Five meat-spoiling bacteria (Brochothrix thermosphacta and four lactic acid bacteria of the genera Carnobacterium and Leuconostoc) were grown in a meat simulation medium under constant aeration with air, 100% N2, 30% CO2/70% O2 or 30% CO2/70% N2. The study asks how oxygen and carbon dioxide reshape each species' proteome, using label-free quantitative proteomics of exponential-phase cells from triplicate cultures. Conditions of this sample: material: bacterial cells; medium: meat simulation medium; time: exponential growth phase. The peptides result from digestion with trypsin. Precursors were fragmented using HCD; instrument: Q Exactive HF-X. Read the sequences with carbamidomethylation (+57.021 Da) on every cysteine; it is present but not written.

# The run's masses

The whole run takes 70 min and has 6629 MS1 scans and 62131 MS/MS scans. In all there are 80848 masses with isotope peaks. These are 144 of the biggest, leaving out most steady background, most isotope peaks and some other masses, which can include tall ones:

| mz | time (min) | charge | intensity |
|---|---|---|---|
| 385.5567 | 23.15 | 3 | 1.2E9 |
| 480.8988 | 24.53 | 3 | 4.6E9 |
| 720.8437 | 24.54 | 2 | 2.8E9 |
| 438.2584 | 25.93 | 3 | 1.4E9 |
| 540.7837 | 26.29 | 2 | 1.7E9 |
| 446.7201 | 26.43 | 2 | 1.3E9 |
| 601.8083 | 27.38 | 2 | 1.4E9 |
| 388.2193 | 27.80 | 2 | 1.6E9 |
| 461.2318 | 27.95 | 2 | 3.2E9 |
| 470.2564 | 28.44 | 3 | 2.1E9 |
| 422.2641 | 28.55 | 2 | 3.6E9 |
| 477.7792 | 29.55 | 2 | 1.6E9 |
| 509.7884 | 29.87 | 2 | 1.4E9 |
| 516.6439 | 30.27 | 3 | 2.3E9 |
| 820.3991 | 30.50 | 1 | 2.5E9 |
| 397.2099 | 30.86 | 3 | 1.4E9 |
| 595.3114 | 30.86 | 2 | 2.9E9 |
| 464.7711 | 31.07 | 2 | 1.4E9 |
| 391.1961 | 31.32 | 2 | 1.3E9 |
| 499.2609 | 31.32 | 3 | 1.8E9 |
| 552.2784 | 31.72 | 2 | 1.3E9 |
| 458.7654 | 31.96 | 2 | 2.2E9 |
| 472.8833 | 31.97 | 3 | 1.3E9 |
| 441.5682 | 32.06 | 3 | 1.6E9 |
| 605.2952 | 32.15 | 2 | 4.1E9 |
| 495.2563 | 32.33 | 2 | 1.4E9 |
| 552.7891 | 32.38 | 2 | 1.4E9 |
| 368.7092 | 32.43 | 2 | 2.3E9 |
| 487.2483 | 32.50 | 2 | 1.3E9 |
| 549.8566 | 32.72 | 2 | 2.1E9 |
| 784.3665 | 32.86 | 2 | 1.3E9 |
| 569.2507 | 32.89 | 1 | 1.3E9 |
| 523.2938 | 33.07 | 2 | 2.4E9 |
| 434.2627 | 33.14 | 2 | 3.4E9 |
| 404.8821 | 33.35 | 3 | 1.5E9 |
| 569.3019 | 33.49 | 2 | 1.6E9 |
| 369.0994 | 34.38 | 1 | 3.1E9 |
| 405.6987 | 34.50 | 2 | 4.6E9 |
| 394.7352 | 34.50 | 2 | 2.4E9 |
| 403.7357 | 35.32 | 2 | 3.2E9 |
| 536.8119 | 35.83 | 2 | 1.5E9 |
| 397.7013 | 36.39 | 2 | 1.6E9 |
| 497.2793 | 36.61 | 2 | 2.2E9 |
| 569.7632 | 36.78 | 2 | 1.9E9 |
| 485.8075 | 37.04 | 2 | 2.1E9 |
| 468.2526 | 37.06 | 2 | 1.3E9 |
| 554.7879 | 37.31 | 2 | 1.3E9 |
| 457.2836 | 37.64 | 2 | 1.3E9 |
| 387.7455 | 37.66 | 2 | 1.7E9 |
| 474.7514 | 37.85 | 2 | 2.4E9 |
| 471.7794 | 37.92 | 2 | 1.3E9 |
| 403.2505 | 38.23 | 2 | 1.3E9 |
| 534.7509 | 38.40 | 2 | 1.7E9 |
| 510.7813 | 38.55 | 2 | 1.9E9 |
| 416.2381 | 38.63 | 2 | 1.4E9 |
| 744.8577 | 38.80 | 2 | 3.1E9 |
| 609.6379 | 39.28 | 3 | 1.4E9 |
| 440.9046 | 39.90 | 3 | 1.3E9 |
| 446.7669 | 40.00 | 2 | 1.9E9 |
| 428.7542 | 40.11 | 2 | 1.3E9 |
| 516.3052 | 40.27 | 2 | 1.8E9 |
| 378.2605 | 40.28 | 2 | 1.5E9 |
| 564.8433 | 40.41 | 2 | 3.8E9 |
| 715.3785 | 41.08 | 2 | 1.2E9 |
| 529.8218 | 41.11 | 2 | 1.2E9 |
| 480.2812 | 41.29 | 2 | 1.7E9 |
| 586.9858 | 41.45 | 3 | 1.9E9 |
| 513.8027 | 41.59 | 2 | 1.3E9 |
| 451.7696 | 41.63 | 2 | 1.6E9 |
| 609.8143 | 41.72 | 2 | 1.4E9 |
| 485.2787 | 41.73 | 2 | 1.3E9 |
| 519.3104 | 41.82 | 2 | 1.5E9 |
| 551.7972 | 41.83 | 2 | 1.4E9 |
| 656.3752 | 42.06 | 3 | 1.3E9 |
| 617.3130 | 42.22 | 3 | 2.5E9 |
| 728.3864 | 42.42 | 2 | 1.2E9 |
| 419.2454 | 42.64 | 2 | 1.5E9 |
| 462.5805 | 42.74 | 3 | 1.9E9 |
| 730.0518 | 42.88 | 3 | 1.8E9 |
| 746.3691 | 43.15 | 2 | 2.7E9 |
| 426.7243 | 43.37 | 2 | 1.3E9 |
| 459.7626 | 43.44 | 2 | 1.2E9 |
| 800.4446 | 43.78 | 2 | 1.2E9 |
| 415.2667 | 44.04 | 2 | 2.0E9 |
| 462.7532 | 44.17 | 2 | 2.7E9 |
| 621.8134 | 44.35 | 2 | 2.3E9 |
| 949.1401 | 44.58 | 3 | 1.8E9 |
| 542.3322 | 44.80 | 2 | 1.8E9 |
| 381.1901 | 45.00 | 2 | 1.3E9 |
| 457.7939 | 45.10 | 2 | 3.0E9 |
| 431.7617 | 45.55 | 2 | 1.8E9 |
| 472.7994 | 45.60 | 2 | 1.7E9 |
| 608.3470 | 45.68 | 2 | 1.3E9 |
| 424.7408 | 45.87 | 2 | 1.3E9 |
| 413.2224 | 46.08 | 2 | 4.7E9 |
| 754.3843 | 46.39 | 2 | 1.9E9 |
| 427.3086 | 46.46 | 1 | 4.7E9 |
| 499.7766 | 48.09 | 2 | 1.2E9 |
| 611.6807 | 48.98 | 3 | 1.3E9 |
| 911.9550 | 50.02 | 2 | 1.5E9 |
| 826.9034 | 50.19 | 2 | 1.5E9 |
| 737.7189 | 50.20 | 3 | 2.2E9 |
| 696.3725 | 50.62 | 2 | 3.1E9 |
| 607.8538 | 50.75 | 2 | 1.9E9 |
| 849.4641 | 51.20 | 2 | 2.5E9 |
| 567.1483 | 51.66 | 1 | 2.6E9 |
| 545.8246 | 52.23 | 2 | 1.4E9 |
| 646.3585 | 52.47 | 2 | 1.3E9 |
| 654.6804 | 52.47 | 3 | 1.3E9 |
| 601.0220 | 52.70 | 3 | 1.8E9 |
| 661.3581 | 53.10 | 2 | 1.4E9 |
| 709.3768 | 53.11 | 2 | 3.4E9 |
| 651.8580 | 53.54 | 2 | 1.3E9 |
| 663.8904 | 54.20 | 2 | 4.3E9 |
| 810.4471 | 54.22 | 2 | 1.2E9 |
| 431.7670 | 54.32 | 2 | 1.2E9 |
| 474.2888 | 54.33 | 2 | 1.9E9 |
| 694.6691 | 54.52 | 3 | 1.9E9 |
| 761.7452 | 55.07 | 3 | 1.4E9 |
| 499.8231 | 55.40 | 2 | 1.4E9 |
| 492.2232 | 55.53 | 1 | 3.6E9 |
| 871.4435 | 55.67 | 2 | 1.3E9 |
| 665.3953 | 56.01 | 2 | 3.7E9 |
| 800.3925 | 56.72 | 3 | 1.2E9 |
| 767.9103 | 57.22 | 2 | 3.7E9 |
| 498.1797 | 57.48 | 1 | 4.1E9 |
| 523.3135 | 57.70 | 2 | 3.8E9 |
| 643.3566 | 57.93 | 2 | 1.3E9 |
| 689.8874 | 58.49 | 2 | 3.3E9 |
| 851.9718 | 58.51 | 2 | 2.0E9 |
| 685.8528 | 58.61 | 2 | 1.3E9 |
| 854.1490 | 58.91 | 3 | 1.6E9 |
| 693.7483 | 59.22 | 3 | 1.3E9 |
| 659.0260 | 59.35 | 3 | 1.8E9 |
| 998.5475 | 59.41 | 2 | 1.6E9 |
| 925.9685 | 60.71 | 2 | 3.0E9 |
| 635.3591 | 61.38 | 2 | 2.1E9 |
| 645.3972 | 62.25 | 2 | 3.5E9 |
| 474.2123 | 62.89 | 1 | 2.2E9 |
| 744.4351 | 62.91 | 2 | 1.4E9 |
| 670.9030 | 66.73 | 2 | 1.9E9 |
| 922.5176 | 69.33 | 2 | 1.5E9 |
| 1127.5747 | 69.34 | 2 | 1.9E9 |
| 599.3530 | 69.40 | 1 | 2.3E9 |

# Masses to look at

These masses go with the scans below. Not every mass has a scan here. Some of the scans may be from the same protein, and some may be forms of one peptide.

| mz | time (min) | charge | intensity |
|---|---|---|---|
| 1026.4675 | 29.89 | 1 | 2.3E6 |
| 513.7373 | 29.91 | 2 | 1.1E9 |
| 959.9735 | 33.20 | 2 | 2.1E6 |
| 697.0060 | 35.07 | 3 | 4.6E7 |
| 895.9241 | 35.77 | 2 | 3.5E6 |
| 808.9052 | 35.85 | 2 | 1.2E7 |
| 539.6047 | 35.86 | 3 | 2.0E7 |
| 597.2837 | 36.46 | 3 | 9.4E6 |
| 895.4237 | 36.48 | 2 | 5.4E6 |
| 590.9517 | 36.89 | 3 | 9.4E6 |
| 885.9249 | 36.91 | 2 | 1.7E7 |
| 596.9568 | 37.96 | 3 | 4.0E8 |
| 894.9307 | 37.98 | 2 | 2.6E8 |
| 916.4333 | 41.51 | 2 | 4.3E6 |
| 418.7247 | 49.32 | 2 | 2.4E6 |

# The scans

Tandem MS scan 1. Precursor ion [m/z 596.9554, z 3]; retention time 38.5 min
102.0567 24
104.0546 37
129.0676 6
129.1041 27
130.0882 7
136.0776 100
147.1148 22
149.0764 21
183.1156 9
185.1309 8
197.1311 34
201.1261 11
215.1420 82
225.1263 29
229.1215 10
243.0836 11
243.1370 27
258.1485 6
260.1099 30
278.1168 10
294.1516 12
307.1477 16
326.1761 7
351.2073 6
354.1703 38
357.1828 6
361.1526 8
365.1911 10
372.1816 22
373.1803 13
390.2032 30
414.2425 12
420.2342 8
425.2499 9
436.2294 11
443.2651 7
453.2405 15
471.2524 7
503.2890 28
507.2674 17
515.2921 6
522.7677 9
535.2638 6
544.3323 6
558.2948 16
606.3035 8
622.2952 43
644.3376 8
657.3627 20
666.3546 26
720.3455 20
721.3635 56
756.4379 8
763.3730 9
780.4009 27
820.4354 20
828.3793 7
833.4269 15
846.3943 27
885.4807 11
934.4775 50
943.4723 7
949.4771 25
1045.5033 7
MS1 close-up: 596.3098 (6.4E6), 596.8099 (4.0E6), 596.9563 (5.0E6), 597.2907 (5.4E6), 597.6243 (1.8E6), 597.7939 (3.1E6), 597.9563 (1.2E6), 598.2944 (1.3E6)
Peak identities: 136.0776 = imm Y; 390.2032 = y3; 503.2890 = y4; 780.4009 = y6; 129.1041 = y1-18; 846.3943 = b8; 666.3546 = y5; 102.0567 = imm E; 147.1148 = y1; 373.1803 = y3-17; 414.2425 = b4; 763.3730 = y6-17; 644.3376 = b6; 130.0882 = y1-17; 828.3793 = b8-18; 943.4723 = y7; 515.2921 = b5; 258.1485 = b5^2; 357.1828 = b7-18^2
Peptide call: DGKITESDYNYINEK
Confidence: near certain
From: Extracellular electron transfer flavoprotein PplA (pplA, A0AAW9K6Z1)
Likely interfering peptide: EIEVVDAAAM[Oxidation]K, charge 2, m/z 596.31; its peaks: 243.1370 = b2; 294.1516 = y2; 365.1911 = y3; 372.1816 = b3; 436.2294 = y4; 471.2524 = b4; 507.2674 = y5; 622.2952 = y6; 721.3635 = y7; 820.4354 = y8; 949.4771 = y9; 1045.5033 = b10

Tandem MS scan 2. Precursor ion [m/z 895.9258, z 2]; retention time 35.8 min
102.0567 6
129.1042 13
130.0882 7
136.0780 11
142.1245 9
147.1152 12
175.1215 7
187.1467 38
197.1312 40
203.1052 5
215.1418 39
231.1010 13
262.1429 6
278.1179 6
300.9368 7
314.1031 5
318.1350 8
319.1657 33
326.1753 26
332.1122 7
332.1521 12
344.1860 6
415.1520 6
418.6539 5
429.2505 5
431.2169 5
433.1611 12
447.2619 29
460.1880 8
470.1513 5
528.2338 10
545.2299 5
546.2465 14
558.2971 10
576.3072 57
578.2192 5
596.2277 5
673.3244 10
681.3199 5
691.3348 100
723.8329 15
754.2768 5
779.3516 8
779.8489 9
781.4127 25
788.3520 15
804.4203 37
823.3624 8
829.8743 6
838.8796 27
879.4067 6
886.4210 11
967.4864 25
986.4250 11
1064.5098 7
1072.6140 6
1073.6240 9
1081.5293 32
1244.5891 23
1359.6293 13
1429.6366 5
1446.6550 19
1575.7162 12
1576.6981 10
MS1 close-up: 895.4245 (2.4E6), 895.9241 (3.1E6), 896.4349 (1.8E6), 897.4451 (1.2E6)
Peak identities: 691.3348 = y6; 576.3072 = y5; 197.1312 = b2-18; 215.1418 = b2; 187.1467 = a2; 804.4203 = y7; 319.1657 = y3; 1081.5293 = y9; 447.2619 = y4; 838.8796 = y14^2; 326.1753 = b3-18; 967.4864 = y8; 1244.5891 = y10; 1446.6550 = y12; 723.8329 = y12^2; 788.3520 = y13^2; 546.2465 = b5; 231.1010 = internal TE; 129.1042 = y1-18; 1359.6293 = y11; 147.1152 = y1; 433.1611 = internal TESD; 986.4250 = b8; 886.4210 = p-18^2; 136.0780 = imm Y; 528.2338 = b5-18; 673.3244 = y6-18; 558.2971 = y5-18; 779.8489 = y13-18^2+i; 318.1350 = internal TES; 779.3516 = y13-18^2; 823.3624 = b7; 1064.5098 = y9-17; 332.1122 = internal ESD; 130.0882 = y1-17; 829.8743 = y14-18^2; 278.1179 = internal YN; 102.0567 = imm E; 262.1429 = y2; 344.1860 = b3; 203.1052 = internal TE-28; 431.2169 = b4; 314.1031 = internal ESD-18; 1429.6366 = y12-17; 429.2505 = y4-18
Peptide call: ITESDYNYIN[Deamidated]EKGDK selected as M+1
Confidence: very likely
From: Extracellular electron transfer flavoprotein PplA (pplA, A0AAW9K6Z1)

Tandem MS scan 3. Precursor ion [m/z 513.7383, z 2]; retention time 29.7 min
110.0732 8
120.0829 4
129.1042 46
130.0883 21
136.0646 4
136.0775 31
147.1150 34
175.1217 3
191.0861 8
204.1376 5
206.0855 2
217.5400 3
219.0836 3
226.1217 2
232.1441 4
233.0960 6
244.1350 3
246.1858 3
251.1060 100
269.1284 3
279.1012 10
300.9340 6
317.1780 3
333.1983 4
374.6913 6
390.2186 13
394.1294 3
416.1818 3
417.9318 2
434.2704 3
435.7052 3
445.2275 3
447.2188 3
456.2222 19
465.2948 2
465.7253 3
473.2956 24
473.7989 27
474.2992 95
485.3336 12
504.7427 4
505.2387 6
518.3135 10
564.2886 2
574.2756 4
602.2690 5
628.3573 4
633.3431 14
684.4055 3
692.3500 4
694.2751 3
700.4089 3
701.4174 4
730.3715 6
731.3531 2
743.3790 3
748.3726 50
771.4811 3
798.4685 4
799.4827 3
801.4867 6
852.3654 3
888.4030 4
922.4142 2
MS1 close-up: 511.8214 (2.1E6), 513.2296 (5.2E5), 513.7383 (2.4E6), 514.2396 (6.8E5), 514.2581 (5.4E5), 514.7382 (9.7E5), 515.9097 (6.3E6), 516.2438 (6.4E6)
Peak identities: 251.1060 = a2; 748.3726 = y6; 129.1042 = y1-18; 147.1150 = y1; 136.0775 = imm Y; 130.0883 = y1-17; 456.2222 = y7^2; 633.3431 = y5; 390.2186 = y3; 518.3135 = y4; 279.1012 = b2; 374.6913 = y6^2; 333.1983 = y2; 447.2188 = y7-18^2; 317.1780 = y5^2; 416.1818 = internal DDKG; 394.1294 = b3; 694.2751 = b6
Peptide call: DYDDKGWK
Confidence: near certain
From: Extracellular electron transfer flavoprotein PplA (pplA, A0AAW9K6Z1)

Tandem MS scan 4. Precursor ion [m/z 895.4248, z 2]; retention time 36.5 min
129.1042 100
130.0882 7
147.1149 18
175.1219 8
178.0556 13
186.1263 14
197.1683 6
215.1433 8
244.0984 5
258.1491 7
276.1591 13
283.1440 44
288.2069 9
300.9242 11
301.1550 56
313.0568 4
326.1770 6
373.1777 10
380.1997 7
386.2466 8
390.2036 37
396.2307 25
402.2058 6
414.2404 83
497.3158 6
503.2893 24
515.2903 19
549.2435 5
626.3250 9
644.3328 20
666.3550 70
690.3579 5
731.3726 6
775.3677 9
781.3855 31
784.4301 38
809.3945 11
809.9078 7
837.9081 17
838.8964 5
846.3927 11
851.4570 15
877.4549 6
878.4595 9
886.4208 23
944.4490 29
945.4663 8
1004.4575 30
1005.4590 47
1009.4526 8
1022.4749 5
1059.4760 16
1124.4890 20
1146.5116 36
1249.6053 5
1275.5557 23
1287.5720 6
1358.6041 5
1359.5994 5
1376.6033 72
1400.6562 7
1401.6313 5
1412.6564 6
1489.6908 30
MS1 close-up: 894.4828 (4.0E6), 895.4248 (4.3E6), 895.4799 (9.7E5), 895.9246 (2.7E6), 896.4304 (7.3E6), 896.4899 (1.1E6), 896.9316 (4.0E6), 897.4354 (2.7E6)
Compared with scan 1, this peptide measures about 0.99 Da heavier. Recurring here: that scan's b4, b5, b6, b8, y1, y3, y4 and y5. Moved by the same mass: scan 1's y6 to 781.3855, y7 to 944.4490.
Peak identities: 129.1042 = y1-18; 414.2404 = b4; 1376.6033 = y11; 666.3550 = y5; 301.1550 = b3; 283.1440 = b3-18; 390.2036 = y3; 1146.5116 = y9; 781.3855 = y6; 1489.6908 = y12; 944.4490 = y7; 396.2307 = b4-18; 503.2893 = y4; 886.4208 = p-18^2; 1275.5557 = y10; 1124.4890 = b10; 644.3328 = b6; 515.2903 = b5; 147.1149 = y1; 837.9081 = y14^2; 1059.4760 = y8; 186.1263 = internal GK; 276.1591 = y2; 846.3927 = b8; 809.3945 = y13^2; 373.1777 = y3-17; 626.3250 = b6-18; 1009.4526 = b9; 386.2466 = a4; 215.1433 = internal IT; 258.1491 = y2-18; 130.0882 = y1-17; 731.3726 = b7; 1359.5994 = y11-18+i; 244.0984 = internal NE; 1358.6041 = y11-18
Peptide call: DGKITESDYN[Deamidated]YINEK
Confidence: near certain
From: Extracellular electron transfer flavoprotein PplA (pplA, A0AAW9K6Z1)

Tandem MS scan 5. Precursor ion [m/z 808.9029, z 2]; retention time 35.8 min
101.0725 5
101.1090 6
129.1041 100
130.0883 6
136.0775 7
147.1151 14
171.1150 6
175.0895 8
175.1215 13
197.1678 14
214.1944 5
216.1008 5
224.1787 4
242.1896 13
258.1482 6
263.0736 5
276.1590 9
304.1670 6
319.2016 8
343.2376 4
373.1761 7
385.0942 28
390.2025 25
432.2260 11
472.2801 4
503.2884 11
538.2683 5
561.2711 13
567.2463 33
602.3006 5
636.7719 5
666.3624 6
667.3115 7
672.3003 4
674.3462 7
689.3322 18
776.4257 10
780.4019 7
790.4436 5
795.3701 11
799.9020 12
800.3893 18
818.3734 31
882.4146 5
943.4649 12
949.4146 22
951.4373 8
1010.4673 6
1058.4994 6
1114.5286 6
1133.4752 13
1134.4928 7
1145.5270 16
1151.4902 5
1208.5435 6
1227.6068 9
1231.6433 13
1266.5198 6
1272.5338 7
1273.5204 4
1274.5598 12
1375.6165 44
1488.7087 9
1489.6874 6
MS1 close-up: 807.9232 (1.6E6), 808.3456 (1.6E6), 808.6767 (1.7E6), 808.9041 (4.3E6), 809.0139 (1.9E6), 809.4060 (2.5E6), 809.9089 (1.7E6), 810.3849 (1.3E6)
Compared with scan 1, the neutral mass is about 172.05 Da lighter. Shared peaks include that scan's y1, y3, y4, y5, y6 and y7. Shifted by that mass: that scan's b4 to 242.1896 (b2 here), b5 to 343.2376 (b3 here), b6 to 472.2801 (b4 here), b8 to 674.3462 (b6 here).
Peak identities: 129.1041 = y1-18; 1375.6165 = y11; 390.2025 = y3; 800.3893 = p-17^2; 1145.5270 = y9; 147.1151 = y1; 242.1896 = b2; 943.4649 = y7; 799.9020 = p-18^2; 1274.5598 = y10; 503.2884 = y4; 1227.6068 = b10; 276.1590 = y2; 1488.7087 = y12; 373.1761 = y3-17; 136.0775 = imm Y; 674.3462 = b6; 780.4019 = y6; 1114.5286 = b9; 1058.4994 = y8; 101.1090 = a1; 666.3624 = y5; 130.0883 = y1-17; 258.1482 = y2-18; 214.1944 = a2; 472.2801 = b4; 343.2376 = b3; 224.1787 = b2-18
Peptide call: KITESDYNYINEK
Confidence: near certain
From: Extracellular electron transfer flavoprotein PplA (pplA, A0AAW9K6Z1)

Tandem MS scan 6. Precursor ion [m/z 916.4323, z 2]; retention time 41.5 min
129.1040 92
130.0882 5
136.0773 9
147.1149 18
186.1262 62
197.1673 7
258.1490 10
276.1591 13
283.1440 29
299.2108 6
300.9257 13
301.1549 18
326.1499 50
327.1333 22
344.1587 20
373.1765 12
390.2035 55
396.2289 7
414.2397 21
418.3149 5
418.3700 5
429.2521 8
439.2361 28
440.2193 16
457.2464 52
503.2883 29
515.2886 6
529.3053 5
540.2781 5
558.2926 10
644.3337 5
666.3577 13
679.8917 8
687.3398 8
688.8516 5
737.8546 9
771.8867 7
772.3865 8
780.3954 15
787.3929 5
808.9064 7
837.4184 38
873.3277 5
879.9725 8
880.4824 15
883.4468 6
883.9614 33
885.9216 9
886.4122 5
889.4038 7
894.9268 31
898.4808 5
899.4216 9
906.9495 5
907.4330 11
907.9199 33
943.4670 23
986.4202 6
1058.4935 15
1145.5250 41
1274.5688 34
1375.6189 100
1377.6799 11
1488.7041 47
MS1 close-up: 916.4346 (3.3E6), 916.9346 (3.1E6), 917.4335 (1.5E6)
Against scan 1, the neutral mass is about 43.01 Da heavier. Recurring here: scan 1's y1, y3, y4, y5, y6 and y7. Shifted by that mass: scan 1's b4 to 457.2464, b5 to 558.2926, b6 to 687.3398, b8 to 889.4038.
Peak identities: 1375.6189 = y11; 129.1040 = y1-18; 186.1262 = internal GK; 390.2035 = y3; 457.2464 = b4; 326.1499 = b3-18; 1488.7041 = y12; 1145.5250 = y9; 837.4184 = y14^2; 1274.5688 = y10; 907.9199 = p-17^2; 503.2883 = y4; 439.2361 = b4-18; 943.4670 = y7; 327.1333 = b3-17; 344.1587 = b3; 147.1149 = y1; 440.2193 = b4-17; 780.3954 = y6; 1058.4935 = y8; 666.3577 = y5; 276.1591 = y2; 373.1765 = y3-17; 907.4330 = p-18^2; 558.2926 = b5; 258.1490 = y2-18; 136.0773 = imm Y; 687.3398 = b6; 429.2521 = a4; 808.9064 = y13^2; 889.4038 = b8; 299.2108 = internal GKI; 130.0882 = y1-17
Peptide call: [Carbamyl]-DGKITESDYNYINEK
Confidence: very likely
From: Extracellular electron transfer flavoprotein PplA (pplA, A0AAW9K6Z1)

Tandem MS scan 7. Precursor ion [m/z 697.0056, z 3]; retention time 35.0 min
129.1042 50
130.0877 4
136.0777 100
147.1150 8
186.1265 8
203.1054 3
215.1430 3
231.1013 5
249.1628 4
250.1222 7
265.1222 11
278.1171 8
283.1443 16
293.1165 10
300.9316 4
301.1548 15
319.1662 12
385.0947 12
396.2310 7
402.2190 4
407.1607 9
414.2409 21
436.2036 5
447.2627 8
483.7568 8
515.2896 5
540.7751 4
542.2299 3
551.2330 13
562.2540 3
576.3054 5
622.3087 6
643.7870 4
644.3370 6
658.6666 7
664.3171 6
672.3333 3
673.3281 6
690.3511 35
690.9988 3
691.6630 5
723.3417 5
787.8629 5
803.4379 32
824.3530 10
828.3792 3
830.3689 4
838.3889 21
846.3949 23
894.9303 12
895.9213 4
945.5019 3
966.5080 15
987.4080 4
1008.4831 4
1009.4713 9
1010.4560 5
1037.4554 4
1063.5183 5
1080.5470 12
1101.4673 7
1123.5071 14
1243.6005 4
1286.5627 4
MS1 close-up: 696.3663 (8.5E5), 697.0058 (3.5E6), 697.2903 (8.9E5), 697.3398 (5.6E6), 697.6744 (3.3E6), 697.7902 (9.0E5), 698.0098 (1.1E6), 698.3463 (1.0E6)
Compared with scan 1, the neutral mass is about 300.15 Da heavier. The peaks in common include scan 1's b4, b5, b6, b8 and y1. Shifted by that mass: scan 1's y3 to 690.3511 (y6 here), y4 to 803.4379 (y7 here), y5 to 966.5080 (y8 here), y6 to 1080.5470 (y9 here), y7 to 1243.6005 (y10 here).
Peak identities: 136.0777 = imm Y; 129.1042 = y1-18; 690.3511 = y6; 803.4379 = y7; 846.3949 = b8; 838.3889 = y14^2; 414.2409 = b4; 283.1443 = b3-18; 301.1548 = b3; 966.5080 = y8; 1123.5071 = b10; 319.1662 = y3; 894.9303 = y15^2; 1080.5470 = y9; 1009.4713 = b9; 447.2627 = y4; 147.1150 = y1; 483.7568 = y8^2; 278.1171 = internal YN; 186.1265 = internal GK; 396.2310 = b4-18; 250.1222 = internal YN-28; 658.6666 = y17^3; 673.3281 = y6-17; 622.3087 = y10^2; 644.3370 = b6; 231.1013 = internal TE; 515.2896 = b5; 1063.5183 = y9-17; 723.3417 = y12^2; 787.8629 = y13^2; 576.3054 = y5; 130.0877 = y1-17; 402.2190 = y7^2; 1286.5627 = b11; 1243.6005 = y10; 540.7751 = y9^2; 643.7870 = b11^2; 562.2540 = b10^2; 672.3333 = y6-18; 203.1054 = internal TE-28; 828.3792 = b8-18; 690.9988 = p-18^3; 215.1430 = internal IT
Peptide call: DGKITESDYNYINEKGDK
Confidence: near certain
From: Extracellular electron transfer flavoprotein PplA (pplA, A0AAW9K6Z1)

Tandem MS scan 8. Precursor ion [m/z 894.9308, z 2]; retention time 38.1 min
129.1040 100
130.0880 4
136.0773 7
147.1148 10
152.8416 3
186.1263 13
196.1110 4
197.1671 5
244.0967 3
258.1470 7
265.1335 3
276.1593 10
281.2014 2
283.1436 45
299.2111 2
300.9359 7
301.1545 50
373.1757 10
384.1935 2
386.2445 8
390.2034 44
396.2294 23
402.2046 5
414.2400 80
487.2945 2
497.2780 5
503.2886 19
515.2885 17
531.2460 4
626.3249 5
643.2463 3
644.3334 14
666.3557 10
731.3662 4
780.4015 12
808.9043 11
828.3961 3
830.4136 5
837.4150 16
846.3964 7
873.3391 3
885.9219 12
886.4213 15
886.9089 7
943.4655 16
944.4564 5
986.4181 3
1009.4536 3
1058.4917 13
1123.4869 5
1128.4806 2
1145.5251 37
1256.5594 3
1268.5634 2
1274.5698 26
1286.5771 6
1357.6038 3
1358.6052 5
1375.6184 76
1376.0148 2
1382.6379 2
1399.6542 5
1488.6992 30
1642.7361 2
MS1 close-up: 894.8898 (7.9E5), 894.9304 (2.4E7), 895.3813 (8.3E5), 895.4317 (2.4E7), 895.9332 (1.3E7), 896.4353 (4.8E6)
The same neutral mass as scan 1, at another charge and at about the same time. The peaks in common include scan 1's b6, b8, y1, y3, y4, y5, y6 and y7.
Peak identities: 129.1040 = y1-18; 414.2400 = b4; 1375.6184 = y11; 301.1545 = b3; 283.1436 = b3-18; 390.2034 = y3; 1145.5251 = y9; 1488.6992 = y12; 1274.5698 = y10; 396.2294 = b4-18; 503.2886 = y4; 515.2885 = b5; 837.4150 = y14^2; 943.4655 = y7; 886.4213 = p-17^2; 644.3334 = b6; 186.1263 = internal GK; 1058.4917 = y8; 780.4015 = y6; 885.9219 = p-18^2; 808.9043 = y13^2; 147.1148 = y1; 666.3557 = y5; 373.1757 = y3-17; 276.1593 = y2; 386.2445 = a4; 136.0773 = imm Y; 258.1470 = y2-18; 846.3964 = b8; 1286.5771 = b11; 626.3249 = b6-18; 497.2780 = b5-18; 1399.6542 = b12; 1358.6052 = y11-18+i; 130.0880 = y1-17; 731.3662 = b7; 1357.6038 = y11-18; 1256.5594 = y10-18; 244.0967 = internal NE; 1009.4536 = b9; 299.2111 = internal GKI; 1268.5634 = b11-18; 1382.6379 = b12-17; 487.2945 = a5; 1642.7361 = b14
Peptide call: DGKITESDYNYINEK
Confidence: near certain
From: Extracellular electron transfer flavoprotein PplA (pplA, A0AAW9K6Z1)

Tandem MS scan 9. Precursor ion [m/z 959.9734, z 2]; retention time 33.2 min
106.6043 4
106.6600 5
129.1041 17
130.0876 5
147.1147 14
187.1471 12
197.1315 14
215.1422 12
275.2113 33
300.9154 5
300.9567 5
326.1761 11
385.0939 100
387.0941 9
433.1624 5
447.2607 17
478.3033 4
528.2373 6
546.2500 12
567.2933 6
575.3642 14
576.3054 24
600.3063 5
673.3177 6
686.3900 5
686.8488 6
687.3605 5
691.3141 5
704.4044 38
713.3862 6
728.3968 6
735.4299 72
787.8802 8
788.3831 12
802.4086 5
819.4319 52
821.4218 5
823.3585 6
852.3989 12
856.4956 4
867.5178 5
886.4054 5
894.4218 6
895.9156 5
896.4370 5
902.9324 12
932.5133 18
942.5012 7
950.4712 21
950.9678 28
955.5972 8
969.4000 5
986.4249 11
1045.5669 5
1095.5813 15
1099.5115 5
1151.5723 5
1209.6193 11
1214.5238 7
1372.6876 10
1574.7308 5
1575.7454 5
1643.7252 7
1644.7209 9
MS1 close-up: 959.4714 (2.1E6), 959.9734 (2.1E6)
Peak identities: 819.4319 = y7; 704.4044 = y6; 275.2113 = y2; 950.9678 = p-17^2; 950.4712 = p-18^2; 932.5133 = y8; 447.2607 = y4; 129.1041 = y1-18; 1095.5813 = y9; 197.1315 = b2-18; 575.3642 = y5; 147.1147 = y1; 215.1422 = b2; 187.1471 = a2; 788.3831 = y13^2+i; 852.3989 = y14^2; 902.9324 = y15^2; 546.2500 = b5; 1209.6193 = y10; 986.4249 = b8; 326.1761 = b3-18; 1372.6876 = y11; 1644.7209 = b14+i; 787.8802 = y13^2; 1214.5238 = b10; 1643.7252 = b14; 686.8488 = y11^2; 823.3585 = b7; 528.2373 = b5-18; 894.4218 = y15-17^2; 969.4000 = b8-17; 433.1624 = internal TESD; 1575.7454 = y13+i; 1099.5115 = b9; 691.3141 = b6-18; 686.3900 = y6-18; 130.0876 = y1-17; 1574.7308 = y13; 886.4054 = b15^2; 802.4086 = y7-17
Peptide call: ITESDYNYIN[Deamidated]EKGDKK selected as M+1
Confidence: very likely
From: Extracellular electron transfer flavoprotein PplA (pplA, A0AAW9K6Z1)

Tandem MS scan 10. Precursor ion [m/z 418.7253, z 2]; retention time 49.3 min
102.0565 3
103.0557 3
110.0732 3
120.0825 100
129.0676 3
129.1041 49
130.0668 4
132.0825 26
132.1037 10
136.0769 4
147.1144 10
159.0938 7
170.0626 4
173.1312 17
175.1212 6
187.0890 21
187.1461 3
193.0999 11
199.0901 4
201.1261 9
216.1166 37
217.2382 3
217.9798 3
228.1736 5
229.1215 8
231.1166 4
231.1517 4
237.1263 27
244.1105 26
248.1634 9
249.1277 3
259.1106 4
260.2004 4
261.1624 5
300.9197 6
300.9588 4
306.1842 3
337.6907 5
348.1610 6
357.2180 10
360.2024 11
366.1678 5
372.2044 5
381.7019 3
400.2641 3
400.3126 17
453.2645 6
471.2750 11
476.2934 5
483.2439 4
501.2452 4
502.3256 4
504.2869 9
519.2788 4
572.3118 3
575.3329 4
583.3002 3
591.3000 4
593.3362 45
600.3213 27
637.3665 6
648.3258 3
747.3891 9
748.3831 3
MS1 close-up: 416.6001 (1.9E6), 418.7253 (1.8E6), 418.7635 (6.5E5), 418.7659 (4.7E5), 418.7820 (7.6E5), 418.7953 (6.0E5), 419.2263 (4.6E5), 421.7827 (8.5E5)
Peak identities: 120.0825 = imm F; 593.3362 = y5; 216.1166 = a2; 600.3213 = b5; 237.1263 = y2; 244.1105 = b2; 471.2750 = b4; 357.2180 = internal KVE; 201.1261 = internal VE-28; 747.3891 = b6; 504.2869 = internal KVEF; 229.1215 = internal VE; 159.0938 = imm W; 348.1610 = y3-18; 453.2645 = b4-18; 228.1736 = internal KV; 372.2044 = b3; 366.1678 = y3; 575.3329 = y5-18; 102.0565 = imm E; 381.7019 = y6-17^2; 583.3002 = b5-17
Peptide call: GWKVEFA
Confidence: very likely
From: Extracellular electron transfer flavoprotein PplA (pplA, A0AAW9K6Z1)

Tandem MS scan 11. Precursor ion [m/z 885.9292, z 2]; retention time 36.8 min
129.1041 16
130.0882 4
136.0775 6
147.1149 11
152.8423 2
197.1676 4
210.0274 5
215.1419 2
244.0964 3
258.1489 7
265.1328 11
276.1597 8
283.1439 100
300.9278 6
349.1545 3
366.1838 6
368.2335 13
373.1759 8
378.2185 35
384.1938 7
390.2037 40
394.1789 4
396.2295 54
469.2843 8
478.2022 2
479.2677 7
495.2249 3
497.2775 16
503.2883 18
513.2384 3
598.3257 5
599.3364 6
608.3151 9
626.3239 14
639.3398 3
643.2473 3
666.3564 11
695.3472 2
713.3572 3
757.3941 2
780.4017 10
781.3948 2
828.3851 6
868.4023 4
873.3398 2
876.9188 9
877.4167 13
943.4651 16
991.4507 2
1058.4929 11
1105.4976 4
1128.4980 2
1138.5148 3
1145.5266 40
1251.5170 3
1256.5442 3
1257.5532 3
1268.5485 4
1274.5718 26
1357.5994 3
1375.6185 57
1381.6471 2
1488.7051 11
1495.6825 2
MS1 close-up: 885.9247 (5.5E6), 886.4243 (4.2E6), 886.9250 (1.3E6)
Against scan 1, the neutral mass is about 18.00 Da lighter. Shared peaks include scan 1's y1, y3, y4, y5, y6 and y7. Moved by the same mass: that scan's b6 to 626.3239, b8 to 828.3851.
Peak identities: 283.1439 = b3; 1375.6185 = y11; 396.2295 = b4; 390.2037 = y3; 1145.5266 = y9; 378.2185 = b4-18; 1274.5718 = y10; 503.2883 = y4; 497.2775 = b5; 943.4651 = y7; 129.1041 = y1-18; 626.3239 = b6; 877.4167 = p-17^2; 368.2335 = a4; 265.1328 = b3-18; 1058.4929 = y8; 666.3564 = y5; 1488.7051 = y12; 147.1149 = y1; 780.4017 = y6; 876.9188 = p-18^2; 608.3151 = b6-18; 373.1759 = y3-17; 276.1597 = y2; 469.2843 = a5; 258.1489 = y2-18; 479.2677 = b5-18; 828.3851 = b8; 136.0775 = imm Y; 598.3257 = a6; 1105.4976 = b10; 130.0882 = y1-17; 713.3572 = b7; 1257.5532 = y10-17; 244.0964 = internal NE; 1357.5994 = y11-18; 215.1419 = internal IT; 1495.6825 = b13; 1381.6471 = b12; 991.4507 = b9; 695.3472 = b7-18; 1128.4980 = y9-17
Peptide call: D[Dehydrated]GKITESDYNYINEK
Confidence: very likely
From: Extracellular electron transfer flavoprotein PplA (pplA, A0AAW9K6Z1)

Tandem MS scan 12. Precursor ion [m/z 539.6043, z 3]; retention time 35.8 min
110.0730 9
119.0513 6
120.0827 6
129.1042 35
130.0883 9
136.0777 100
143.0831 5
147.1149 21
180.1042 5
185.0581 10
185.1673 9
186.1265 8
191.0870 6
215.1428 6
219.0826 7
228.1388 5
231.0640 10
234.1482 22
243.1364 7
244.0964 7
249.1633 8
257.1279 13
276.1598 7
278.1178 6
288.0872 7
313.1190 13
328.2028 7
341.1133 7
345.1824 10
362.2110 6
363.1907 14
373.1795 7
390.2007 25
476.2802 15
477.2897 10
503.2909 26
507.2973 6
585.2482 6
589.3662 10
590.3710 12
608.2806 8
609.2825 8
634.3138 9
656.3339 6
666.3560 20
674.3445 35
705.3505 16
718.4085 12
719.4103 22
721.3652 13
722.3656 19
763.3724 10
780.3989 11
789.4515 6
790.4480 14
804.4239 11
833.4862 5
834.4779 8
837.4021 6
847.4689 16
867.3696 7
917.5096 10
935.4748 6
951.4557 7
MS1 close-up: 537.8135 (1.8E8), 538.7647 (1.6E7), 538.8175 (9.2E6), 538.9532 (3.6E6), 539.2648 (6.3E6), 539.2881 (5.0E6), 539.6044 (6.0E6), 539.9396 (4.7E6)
Same neutral mass as scan 5, at another charge and at about the same time. The peaks in common include scan 5's b6, y1, y2, y3, y4, y5 and y6.
Peak identities: 136.0777 = imm Y; 674.3445 = b6; 129.1042 = y1-18; 503.2909 = y4; 390.2007 = y3; 147.1149 = y1; 666.3560 = y5; 780.3989 = y6; 763.3724 = y6-17; 130.0883 = y1-17; 951.4557 = b8; 373.1795 = y3-17; 276.1598 = y2; 656.3339 = b6-18
Peptide call: KITESDYNYINEK
Confidence: near certain
From: Extracellular electron transfer flavoprotein PplA (pplA, A0AAW9K6Z1)

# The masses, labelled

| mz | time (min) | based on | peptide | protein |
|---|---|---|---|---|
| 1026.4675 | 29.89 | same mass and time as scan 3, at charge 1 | DYDDKGWK | pplA |
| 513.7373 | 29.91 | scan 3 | DYDDKGWK | pplA |
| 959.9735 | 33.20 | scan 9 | ITESDYNYIN[Deamidated]EKGDKK selected as M+1 | pplA |
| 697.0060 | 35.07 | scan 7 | DGKITESDYNYINEKGDK | pplA |
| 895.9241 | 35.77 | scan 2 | ITESDYNYIN[Deamidated]EKGDK selected as M+1 | pplA |
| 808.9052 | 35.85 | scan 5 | KITESDYNYINEK | pplA |
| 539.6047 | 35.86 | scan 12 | KITESDYNYINEK | pplA |
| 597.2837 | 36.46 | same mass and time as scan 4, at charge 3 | DGKITESDYN[Deamidated]YINEK | pplA |
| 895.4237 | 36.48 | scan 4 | DGKITESDYN[Deamidated]YINEK | pplA |
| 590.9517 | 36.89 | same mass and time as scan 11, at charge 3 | D[Dehydrated]GKITESDYNYINEK | pplA |
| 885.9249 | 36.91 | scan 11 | D[Dehydrated]GKITESDYNYINEK | pplA |
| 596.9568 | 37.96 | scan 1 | DGKITESDYNYINEK | pplA |
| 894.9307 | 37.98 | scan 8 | DGKITESDYNYINEK | pplA |
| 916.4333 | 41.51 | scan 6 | [Carbamyl]-DGKITESDYNYINEK | pplA |
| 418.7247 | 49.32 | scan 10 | GWKVEFA | pplA |

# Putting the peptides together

- Scans 1, 2, 3, 4, 5, 6, 7, 8, 9, 10, 11 and 12: 7 peptides of Extracellular electron transfer flavoprotein PplA (pplA, A0AAW9K6Z1). These scans cover residues 75-86 and 91-109 of its 312 residues.